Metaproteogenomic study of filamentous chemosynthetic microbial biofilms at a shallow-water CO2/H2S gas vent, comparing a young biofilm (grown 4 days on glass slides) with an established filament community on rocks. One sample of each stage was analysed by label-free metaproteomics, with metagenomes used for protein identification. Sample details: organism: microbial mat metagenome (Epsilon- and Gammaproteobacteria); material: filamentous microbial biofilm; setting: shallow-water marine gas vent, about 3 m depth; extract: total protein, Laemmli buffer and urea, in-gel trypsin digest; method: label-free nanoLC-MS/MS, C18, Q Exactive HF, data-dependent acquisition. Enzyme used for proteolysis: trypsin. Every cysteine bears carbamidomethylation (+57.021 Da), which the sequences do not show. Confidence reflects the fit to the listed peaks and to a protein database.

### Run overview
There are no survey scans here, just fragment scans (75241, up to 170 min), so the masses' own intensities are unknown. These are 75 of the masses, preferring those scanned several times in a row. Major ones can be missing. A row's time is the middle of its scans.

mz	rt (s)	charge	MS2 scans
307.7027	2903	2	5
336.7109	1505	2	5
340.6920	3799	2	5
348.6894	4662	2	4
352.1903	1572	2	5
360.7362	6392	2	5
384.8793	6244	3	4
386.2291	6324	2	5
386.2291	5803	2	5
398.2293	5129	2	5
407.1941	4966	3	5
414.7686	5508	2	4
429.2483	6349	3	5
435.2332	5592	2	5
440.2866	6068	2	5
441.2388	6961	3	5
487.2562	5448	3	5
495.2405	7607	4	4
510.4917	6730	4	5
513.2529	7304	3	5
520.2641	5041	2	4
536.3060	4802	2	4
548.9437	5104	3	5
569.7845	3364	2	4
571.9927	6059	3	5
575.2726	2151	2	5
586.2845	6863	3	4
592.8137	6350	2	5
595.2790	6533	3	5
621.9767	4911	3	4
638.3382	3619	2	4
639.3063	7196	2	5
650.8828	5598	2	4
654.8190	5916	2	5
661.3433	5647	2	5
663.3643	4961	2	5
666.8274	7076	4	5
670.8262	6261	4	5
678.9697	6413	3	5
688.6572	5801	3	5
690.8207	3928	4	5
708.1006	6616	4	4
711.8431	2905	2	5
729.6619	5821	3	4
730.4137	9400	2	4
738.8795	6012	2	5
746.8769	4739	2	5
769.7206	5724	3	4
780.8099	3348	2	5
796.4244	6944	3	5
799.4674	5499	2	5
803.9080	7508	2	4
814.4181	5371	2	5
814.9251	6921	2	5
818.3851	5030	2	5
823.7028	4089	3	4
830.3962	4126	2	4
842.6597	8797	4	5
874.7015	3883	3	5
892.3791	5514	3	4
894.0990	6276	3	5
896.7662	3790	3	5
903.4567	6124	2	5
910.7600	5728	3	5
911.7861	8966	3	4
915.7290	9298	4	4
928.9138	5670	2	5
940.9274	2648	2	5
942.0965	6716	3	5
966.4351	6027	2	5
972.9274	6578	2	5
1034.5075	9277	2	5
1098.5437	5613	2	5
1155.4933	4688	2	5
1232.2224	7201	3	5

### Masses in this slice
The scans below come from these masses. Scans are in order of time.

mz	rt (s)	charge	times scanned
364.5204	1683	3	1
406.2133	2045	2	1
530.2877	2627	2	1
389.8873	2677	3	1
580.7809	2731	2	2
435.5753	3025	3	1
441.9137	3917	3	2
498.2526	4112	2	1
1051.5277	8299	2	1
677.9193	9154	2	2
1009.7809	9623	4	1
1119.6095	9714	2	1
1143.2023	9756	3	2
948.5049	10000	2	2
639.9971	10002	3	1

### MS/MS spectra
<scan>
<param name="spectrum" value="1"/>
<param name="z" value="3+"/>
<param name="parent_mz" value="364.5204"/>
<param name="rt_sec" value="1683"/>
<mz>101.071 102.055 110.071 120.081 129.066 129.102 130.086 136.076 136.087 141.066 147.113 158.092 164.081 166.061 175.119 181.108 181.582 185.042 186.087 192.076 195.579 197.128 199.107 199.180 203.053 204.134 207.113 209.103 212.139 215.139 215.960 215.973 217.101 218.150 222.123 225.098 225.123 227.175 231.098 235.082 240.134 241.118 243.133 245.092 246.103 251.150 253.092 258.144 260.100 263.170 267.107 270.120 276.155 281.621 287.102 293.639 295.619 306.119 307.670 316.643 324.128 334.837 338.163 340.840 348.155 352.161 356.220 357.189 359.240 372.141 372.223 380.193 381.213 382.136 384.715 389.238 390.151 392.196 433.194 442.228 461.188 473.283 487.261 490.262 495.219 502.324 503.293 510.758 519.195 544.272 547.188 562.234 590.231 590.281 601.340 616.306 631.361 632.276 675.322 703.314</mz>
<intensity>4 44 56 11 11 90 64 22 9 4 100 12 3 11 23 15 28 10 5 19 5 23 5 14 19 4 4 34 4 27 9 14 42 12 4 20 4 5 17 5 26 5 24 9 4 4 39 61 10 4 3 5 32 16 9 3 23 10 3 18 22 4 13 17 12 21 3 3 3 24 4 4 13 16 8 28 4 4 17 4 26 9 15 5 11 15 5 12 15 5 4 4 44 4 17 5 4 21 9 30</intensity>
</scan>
Sequence: AHDHQ[Deamidated]LIEK
Probability: 0.99
Fragment ions: 102.055: immonium E; 110.071: immonium H; 129.102: y1-H2O; 130.086: y1-NH3; 147.113: y1; 181.108: a2; 209.103: b2; 231.098: b4 2+; 258.144: y2-H2O; 276.155: y2; 287.102: b5-NH3 2+; 295.619: b5 2+; 306.119: b3-H2O; 307.670: y5-NH3 2+; 324.128: b3; 340.840: y8 3+; 352.161: b6 2+; 356.220: internal Q[Deamidated]LI; 380.193: internal HQ[Deamidated]L; 382.136: internal DHQ[Deamidated]; 384.715: y6 2+; 389.238: y3; 390.151: internal HDH; 433.194: a4; 442.228: y7 2+; 461.188: b4; 495.219: internal DHQ[Deamidated]L; 502.324: y4; 510.758: y8 2+; 519.195: internal HDHQ[Deamidated]; 562.234: a5; 590.231: b5; 631.361: y5; 675.322: a6; 703.314: b6

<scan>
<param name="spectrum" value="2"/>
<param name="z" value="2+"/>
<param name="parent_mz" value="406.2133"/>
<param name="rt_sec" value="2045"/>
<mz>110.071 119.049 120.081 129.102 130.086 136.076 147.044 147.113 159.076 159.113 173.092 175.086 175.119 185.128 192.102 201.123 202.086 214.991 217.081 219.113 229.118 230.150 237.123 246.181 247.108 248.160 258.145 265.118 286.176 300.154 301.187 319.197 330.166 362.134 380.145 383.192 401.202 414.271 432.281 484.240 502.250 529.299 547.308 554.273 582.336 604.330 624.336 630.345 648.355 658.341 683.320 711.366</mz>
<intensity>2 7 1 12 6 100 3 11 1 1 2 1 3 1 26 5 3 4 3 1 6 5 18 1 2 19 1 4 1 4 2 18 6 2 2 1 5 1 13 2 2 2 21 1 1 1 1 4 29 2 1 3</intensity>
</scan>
Sequence: YTDIATK
Probability: 0.98
Fragment ions: 129.102: y1-H2O; 130.086: y1-NH3; 136.076: immonium Y; 147.113: y1; 173.092: internal AT; 185.128: internal IA; 201.123: internal DI-CO; 217.081: internal TD; 229.118: internal DI; 230.150: y2-H2O; 237.123: a2; 247.108: b2-H2O; 248.160: y2; 265.118: b2; 286.176: internal IAT; 300.154: internal DIA; 301.187: y3-H2O; 319.197: y3; 330.166: internal TDI; 362.134: b3-H2O; 380.145: b3; 401.202: internal TDIA; 414.271: y4-H2O; 432.281: y4; 529.299: y5-H2O; 547.308: y5; 630.345: y6-H2O; 648.355: y6

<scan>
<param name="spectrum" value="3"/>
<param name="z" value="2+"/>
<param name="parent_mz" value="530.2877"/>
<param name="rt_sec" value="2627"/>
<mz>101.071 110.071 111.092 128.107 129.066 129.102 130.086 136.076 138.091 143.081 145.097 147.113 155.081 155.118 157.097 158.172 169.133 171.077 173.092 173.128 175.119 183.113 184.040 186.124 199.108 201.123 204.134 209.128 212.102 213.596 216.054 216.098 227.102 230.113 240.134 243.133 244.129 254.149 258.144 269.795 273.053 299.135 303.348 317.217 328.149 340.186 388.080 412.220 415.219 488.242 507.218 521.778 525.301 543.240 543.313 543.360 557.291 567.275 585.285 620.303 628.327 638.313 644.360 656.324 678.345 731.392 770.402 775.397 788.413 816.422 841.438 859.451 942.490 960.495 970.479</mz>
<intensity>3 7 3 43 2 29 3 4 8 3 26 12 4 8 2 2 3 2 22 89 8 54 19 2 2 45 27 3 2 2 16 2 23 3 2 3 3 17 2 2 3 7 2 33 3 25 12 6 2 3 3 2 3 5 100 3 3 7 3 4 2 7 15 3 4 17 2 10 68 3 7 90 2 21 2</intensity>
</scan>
Sequence: VTAGSTPEIGK
Probability: 0.99
Fragment ions: 101.071: internal AG-CO; 129.066: internal AG; 129.102: y1-H2O; 130.086: y1-NH3; 145.097: internal TA-CO; 147.113: y1; 155.081: internal TA-H2O; 173.092: internal TA; 173.128: a2; 183.113: b2-H2O; 186.124: y2-H2O; 199.108: internal TP; 201.123: b2; 204.134: y2; 212.102: internal TAG-H2O; 216.098: internal AGS; 227.102: internal PE; 230.113: internal TAG; 243.133: internal EI; 254.149: b3-H2O; 317.217: y3; 328.149: internal TPE; 340.186: internal PEI; 521.778: precursor-NH3 2+; 525.301: y5-H2O; 543.313: y5; 644.360: y6; 731.392: y7; 770.402: y8-H2O; 788.413: y8; 841.438: y9-H2O; 859.451: y9; 942.490: y10-H2O; 960.495: y10

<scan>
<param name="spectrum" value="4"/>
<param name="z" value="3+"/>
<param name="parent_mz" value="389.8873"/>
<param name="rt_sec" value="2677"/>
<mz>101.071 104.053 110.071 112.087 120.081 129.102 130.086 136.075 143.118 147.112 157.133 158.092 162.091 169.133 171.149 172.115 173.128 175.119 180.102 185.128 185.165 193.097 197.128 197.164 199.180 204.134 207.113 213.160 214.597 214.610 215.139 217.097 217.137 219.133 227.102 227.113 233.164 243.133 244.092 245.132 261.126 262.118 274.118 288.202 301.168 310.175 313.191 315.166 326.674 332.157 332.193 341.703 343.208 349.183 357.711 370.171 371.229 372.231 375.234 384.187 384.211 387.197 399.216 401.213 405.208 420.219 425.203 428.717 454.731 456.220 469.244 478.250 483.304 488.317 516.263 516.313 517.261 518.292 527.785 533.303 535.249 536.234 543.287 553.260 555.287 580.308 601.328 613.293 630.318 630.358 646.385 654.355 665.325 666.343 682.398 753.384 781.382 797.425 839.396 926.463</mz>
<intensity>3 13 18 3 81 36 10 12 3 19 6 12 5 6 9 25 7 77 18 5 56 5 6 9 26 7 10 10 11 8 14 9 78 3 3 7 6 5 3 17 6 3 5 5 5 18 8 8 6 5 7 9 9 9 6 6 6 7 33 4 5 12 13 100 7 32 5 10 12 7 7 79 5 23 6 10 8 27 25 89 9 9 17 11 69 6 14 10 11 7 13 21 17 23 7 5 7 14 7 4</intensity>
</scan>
Sequence: KIEN[Deamidated]GHISIR
Probability: 0.99
Fragment ions: 110.071: immonium H; 112.087: immonium R-NH3; 158.092: y1-NH3; 175.119: y1; 288.202: y2; 313.191: y5 2+; 332.157: b6-NH3 2+; 341.703: y6 2+; 371.229: b3; 375.234: y3; 384.211: precursor-NH3 3+; 399.216: y7 2+; 454.731: y8-H2O 2+; 488.317: y4; 682.398: y6; 797.425: y7; 926.463: y8

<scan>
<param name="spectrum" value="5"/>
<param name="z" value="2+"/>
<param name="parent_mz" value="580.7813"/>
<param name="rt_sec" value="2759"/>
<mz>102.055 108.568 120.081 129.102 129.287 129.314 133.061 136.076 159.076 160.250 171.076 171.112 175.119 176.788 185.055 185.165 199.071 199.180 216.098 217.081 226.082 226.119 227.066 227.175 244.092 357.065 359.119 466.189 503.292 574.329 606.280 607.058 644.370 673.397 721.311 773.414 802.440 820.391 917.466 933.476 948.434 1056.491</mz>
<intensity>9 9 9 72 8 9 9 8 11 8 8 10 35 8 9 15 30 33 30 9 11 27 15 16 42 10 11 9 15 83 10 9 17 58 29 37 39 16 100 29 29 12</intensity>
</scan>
Sequence: NEDEVATNIR
Probability: 0.99
Fragment ions: 102.055: immonium E; 171.112: internal VA; 175.119: y1; 216.098: a2; 226.082: b2-H2O; 227.066: b2-NH3; 244.092: b2; 359.119: b3; 503.292: y4; 574.329: y5; 673.397: y6; 802.440: y7; 917.466: y8

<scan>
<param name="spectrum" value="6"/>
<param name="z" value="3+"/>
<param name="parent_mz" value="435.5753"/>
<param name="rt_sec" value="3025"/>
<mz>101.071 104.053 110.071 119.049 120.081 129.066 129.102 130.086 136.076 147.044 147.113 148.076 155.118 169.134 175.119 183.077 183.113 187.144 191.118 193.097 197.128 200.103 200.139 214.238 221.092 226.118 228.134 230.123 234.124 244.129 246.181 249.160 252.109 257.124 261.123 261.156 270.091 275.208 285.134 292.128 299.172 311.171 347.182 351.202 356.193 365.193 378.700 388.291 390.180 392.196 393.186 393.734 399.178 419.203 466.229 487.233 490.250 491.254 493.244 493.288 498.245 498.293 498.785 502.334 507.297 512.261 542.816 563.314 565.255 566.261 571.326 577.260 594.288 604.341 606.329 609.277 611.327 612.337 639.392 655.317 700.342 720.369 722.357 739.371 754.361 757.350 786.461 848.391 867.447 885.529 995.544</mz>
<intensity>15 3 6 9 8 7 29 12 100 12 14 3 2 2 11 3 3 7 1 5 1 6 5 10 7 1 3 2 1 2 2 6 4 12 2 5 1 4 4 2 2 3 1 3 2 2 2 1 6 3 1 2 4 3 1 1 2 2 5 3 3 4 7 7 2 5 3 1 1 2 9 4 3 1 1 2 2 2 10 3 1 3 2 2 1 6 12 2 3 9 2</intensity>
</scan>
Sequence: no confident match

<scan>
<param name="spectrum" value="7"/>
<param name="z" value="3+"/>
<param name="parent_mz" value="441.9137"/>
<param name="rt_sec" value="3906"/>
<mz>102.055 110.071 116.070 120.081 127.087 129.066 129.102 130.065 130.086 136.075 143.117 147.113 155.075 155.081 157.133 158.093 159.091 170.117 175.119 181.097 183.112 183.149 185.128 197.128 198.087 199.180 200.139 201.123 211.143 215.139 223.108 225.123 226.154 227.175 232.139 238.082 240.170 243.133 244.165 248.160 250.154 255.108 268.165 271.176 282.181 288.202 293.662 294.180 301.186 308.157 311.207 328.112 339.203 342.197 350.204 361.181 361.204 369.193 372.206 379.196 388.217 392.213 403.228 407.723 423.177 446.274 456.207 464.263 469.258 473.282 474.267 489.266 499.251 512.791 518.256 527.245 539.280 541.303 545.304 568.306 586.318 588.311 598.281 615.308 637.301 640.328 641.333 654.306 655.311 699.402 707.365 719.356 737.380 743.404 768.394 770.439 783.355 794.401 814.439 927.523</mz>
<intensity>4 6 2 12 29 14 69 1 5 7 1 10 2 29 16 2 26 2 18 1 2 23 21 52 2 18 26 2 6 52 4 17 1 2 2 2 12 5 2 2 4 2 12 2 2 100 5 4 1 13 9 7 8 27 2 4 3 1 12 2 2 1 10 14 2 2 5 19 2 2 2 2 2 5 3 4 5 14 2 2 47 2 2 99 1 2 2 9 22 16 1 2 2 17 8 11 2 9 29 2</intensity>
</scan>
Sequence: EIGPIAKPDDIR
Probability: 0.99
Fragment ions: 102.055: a1; 158.093: y1-NH3; 175.119: y1; 215.139: a2; 225.123: b2-H2O; 243.133: b2; 268.165: internal IGP; 271.176: y2-NH3; 282.181: internal PIA; 288.202: y2; 308.157: y5 2+; 328.112: internal PDD; 339.203: internal GPIA; 342.197: y9 3+; 361.204: y10 3+; 372.206: y6 2+; 379.196: b4-H2O; 403.228: y3; 407.723: y7 2+; 456.207: internal KPDD; 464.263: y8 2+; 512.791: y9 2+; 518.256: y4; 541.303: y10 2+; 598.281: y5-NH3; 615.308: y5; 743.404: y6; 814.439: y7; 927.523: y8

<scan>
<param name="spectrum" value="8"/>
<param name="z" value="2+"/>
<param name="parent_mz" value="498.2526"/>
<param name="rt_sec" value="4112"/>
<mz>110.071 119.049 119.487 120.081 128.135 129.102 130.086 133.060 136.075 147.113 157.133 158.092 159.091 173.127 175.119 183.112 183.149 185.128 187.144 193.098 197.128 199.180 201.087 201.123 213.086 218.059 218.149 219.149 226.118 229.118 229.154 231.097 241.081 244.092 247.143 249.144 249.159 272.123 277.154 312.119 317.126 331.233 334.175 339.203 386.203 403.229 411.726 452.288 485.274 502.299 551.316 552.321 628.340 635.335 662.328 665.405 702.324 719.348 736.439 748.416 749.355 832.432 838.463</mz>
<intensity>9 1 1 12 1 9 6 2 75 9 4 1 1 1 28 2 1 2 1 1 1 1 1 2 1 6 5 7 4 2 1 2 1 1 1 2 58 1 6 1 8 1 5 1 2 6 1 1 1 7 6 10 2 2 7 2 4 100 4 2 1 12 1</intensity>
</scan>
Sequence: YIGCVLDR
Probability: 0.99
Fragment ions: 136.075: immonium Y; 158.092: y1-NH3; 175.119: y1; 201.123: internal LD-CO; 218.059: internal GC; 229.118: internal LD; 249.159: a2; 277.154: b2; 317.126: internal GCV; 334.175: b3; 386.203: y3-NH3; 403.229: y3; 485.274: y4-NH3; 502.299: y4; 662.328: y5; 702.324: y6-NH3; 719.348: y6; 832.432: y7

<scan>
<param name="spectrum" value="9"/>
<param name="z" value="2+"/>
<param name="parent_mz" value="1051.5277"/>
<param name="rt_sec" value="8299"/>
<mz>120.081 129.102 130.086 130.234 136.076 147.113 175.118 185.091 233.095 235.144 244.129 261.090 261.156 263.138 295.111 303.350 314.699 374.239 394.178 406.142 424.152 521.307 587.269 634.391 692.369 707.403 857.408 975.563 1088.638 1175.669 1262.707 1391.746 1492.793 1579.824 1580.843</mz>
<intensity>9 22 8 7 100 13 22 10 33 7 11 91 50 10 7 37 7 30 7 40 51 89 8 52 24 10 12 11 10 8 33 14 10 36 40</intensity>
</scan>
Sequence: EMYVSTESSLNNIIFLNK
Probability: 0.99
Fragment ions: 120.081: immonium F; 129.102: y1-H2O; 130.086: y1-NH3; 136.076: immonium Y; 147.113: y1; 233.095: a2; 235.144: internal YV-CO; 244.129: y2-NH3; 261.090: b2; 261.156: y2; 263.138: internal YV; 295.111: internal MY; 374.239: y3; 394.178: internal MYV; 406.142: b3-H2O; 424.152: b3; 521.307: y4; 634.391: y5; 975.563: y8; 1088.638: y9; 1175.669: y10; 1262.707: y11; 1391.746: y12; 1492.793: y13; 1579.824: y14

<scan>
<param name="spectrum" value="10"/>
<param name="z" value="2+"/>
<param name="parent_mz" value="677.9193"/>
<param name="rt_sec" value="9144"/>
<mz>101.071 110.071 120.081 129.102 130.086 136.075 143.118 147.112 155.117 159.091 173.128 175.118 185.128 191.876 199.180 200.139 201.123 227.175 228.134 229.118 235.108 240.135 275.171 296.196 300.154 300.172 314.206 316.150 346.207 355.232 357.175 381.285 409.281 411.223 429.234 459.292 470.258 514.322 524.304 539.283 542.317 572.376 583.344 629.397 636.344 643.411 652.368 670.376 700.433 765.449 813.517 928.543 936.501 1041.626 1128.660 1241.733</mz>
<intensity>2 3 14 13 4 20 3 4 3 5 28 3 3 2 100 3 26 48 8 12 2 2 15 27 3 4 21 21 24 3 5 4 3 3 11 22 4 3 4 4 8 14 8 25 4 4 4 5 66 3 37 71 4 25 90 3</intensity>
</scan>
Sequence: LLSLDLAGLLAGAK
Probability: 0.99
Fragment ions: 129.102: y1-H2O; 130.086: y1-NH3; 147.112: y1; 185.128: internal LA; 199.180: a2; 200.139: y2-H2O; 201.123: y2-NH3; 227.175: b2; 229.118: internal LD; 275.171: y3; 296.196: b3-H2O; 300.154: internal DLA; 314.206: b3; 316.150: internal SLD; 346.207: y4; 355.232: internal LAGL; 357.175: internal DLAG; 409.281: b4-H2O; 429.234: internal LSLD; 459.292: y5; 514.322: a5; 524.304: b5-H2O; 542.317: b5; 572.376: y6; 629.397: y7; 700.433: y8; 765.449: b8-H2O; 813.517: y9; 928.543: y10; 1041.626: y11; 1128.660: y12; 1241.733: y13

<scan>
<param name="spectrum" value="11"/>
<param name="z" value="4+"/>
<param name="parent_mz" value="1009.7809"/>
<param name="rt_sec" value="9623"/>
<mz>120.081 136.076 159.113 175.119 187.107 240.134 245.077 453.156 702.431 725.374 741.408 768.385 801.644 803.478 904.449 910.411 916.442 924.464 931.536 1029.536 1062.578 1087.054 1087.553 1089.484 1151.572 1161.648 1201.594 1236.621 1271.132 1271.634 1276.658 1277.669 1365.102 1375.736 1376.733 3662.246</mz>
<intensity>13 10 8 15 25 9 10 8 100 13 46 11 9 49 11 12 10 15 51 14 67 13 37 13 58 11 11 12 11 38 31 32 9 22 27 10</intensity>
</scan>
Sequence: VKDEIGVPVLTDVHEDTPLDEVASVVDVMQTPAFLVR as its M+3 isotope
Probability: 0.90
Fragment ions: 120.081: immonium F; 159.113: internal SV-CO; 175.119: y1; 187.107: internal SV; 245.077: internal DE; 702.431: y6; 741.408: b7; 803.478: y7; 924.464: b17 2+; 931.536: y8; 1029.536: b19 2+; 1062.578: y9; 1087.054: b20 2+; 1087.553: b20 2+ isotope; 1151.572: b21 2+; 1161.648: y10; 1201.594: y22 2+; 1236.621: b23 2+; 1271.132: b24-H2O 2+; 1271.634: b24-NH3 2+; 1276.658: y11; 1277.669: y11 isotope; 1375.736: y12; 1376.733: y12 isotope

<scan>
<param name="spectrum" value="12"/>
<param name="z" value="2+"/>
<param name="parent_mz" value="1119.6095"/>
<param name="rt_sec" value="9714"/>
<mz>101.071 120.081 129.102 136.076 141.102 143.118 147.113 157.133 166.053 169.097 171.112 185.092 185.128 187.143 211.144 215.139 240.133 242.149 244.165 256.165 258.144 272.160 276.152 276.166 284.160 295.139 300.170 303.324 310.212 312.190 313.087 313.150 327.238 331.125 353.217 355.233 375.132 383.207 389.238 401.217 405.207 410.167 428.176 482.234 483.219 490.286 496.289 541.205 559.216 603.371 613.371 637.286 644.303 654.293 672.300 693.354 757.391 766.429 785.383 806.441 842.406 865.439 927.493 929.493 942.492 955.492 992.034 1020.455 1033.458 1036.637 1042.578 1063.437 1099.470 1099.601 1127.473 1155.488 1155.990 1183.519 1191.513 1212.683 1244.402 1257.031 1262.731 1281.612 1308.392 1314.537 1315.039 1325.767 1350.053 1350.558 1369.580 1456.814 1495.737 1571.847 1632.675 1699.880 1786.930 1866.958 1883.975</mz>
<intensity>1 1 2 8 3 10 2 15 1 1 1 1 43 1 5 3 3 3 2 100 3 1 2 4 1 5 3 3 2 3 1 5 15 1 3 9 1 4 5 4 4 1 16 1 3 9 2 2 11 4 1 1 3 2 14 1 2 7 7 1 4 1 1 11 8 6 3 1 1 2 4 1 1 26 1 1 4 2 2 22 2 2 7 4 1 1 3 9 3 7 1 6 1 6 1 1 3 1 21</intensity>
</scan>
Sequence: AIAVPSQDMILGLYYLTLEK
Probability: 0.99
Fragment ions: 101.071: immonium Q; 129.102: y1-H2O; 136.076: immonium Y; 143.118: internal AV-CO; 147.113: y1; 157.133: a2; 171.112: internal AV; 185.092: internal PS; 185.128: b2; 187.143: internal LT-CO; 215.139: internal LT; 256.165: b3; 258.144: y2-H2O; 276.152: y2; 284.160: internal VPS; 295.139: internal PSQ-H2O; 313.150: internal PSQ; 327.238: a4; 331.125: internal SQD; 355.233: b4; 375.132: internal QDM; 389.238: y3; 428.176: internal PSQD; 490.286: y4; 559.216: internal PSQDM; 603.371: y5; 672.300: internal PSQDMI; 766.429: y6; 929.493: y7; 942.492: y16 2+; 992.034: y17 2+; 1042.578: y8; 1099.601: y9; 1212.683: y10; 1325.767: y11; 1456.814: y12; 1571.847: y13; 1699.880: y14; 1786.930: y15; 1866.958: y16-NH3; 1883.975: y16

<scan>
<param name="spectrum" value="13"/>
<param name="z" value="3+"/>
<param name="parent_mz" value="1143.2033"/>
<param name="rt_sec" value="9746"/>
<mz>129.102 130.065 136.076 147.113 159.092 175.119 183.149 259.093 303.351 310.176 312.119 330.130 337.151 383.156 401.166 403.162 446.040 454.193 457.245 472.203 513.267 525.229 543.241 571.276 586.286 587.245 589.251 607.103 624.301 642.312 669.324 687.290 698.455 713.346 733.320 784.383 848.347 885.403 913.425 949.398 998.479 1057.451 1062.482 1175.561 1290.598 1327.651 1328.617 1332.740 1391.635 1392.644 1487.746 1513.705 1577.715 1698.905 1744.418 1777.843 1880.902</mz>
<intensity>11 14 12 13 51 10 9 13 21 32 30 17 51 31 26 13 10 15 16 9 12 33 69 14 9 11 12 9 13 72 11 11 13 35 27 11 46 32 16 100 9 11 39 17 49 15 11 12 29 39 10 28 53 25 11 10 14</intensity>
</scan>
Sequence: EEAAAAVAAESSTGTWTTVWTDLLTDMDYYR as its M+3 isotope
Probability: 0.85
Fragment ions: 136.076: immonium Y; 159.092: immonium W; 175.119: y1; 259.093: b2; 312.119: b3-H2O; 330.130: b3; 383.156: b4-H2O; 401.166: b4; 403.162: internal WTD; 454.193: b5-H2O; 472.203: b5; 525.229: b6-H2O; 543.241: b6; 624.301: b7-H2O; 642.312: b7; 713.346: b8; 784.383: b9; 913.425: b10

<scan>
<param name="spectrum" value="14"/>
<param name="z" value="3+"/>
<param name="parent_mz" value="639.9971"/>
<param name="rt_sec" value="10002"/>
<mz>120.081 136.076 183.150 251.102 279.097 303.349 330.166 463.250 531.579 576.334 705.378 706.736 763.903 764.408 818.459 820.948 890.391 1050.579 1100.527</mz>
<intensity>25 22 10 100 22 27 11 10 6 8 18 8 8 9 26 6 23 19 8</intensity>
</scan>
Sequence: DYLTDLFPILELGTSAK with a sodium ion in place of a proton (+21.982 Da); the site is not settled
Probability: 0.40
Fragment ions: 120.081: immonium F; 136.076: immonium Y; 251.102: a2; 279.097: b2; 463.250: y5; 576.334: y6; 705.378: y7; 763.903: y14 2+; 764.408: y14 2+ isotope; 818.459: y8; 890.391: b7; 1100.527: b9

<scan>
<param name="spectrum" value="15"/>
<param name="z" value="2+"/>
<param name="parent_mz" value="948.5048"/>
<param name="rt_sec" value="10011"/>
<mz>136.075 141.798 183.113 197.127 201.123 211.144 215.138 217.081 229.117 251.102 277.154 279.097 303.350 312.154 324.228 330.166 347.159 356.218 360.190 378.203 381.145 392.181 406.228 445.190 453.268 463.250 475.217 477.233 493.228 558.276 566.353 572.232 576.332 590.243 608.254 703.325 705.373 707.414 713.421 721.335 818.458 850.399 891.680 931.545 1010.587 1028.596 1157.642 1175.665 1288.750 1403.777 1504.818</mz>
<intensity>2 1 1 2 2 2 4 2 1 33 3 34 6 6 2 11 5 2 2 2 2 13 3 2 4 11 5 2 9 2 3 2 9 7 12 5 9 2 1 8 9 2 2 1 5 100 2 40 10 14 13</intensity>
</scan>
Sequence: DYLTDLFPILELGTSAK
Probability: 0.99
Fragment ions: 136.075: immonium Y; 197.127: internal LT-H2O; 201.123: y2-NH3; 211.144: internal PI; 215.138: internal LT; 217.081: internal TD; 229.117: internal DL; 251.102: a2; 277.154: internal YL; 279.097: b2; 312.154: internal LTD-H2O; 324.228: internal PIL; 330.166: internal LTD; 356.218: internal ILE; 360.190: internal YLT-H2O; 378.203: internal YLT; 392.181: b3; 406.228: y4; 453.268: internal PILE; 463.250: y5; 475.217: b4-H2O; 477.233: internal TDLF; 493.228: b4; 566.353: internal PILEL; 576.332: y6; 590.243: b5-H2O; 608.254: b5; 703.325: b6-H2O; 705.373: y7; 721.335: b6; 818.458: y8; 850.399: b7-H2O; 931.545: y9; 1010.587: y10-H2O; 1028.596: y10; 1157.642: y11-H2O; 1175.665: y11; 1288.750: y12; 1403.777: y13; 1504.818: y14

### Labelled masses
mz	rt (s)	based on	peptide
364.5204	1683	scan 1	AHDHQ[Deamidated]LIEK
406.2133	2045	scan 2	YTDIATK
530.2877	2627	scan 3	VTAGSTPEIGK
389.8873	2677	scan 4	KIEN[Deamidated]GHISIR
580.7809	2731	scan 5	NEDEVATNIR
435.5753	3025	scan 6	unknown
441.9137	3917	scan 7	EIGPIAKPDDIR
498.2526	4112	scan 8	YIGCVLDR
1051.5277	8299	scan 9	EMYVSTESSLNNIIFLNK
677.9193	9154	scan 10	LLSLDLAGLLAGAK
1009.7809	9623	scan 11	VKDEIGVPVLTDVHEDTPLDEVASVVDVMQTPAFLVR as its M+3 isotope
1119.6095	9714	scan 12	AIAVPSQDMILGLYYLTLEK
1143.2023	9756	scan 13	EEAAAAVAAESSTGTWTTVWTDLLTDMDYYR as its M+3 isotope
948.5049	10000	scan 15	DYLTDLFPILELGTSAK
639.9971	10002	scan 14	DYLTDLFPILELGTSAK, carrying a sodium ion in place of a proton (+21.982 Da) at an undetermined site (only a guess)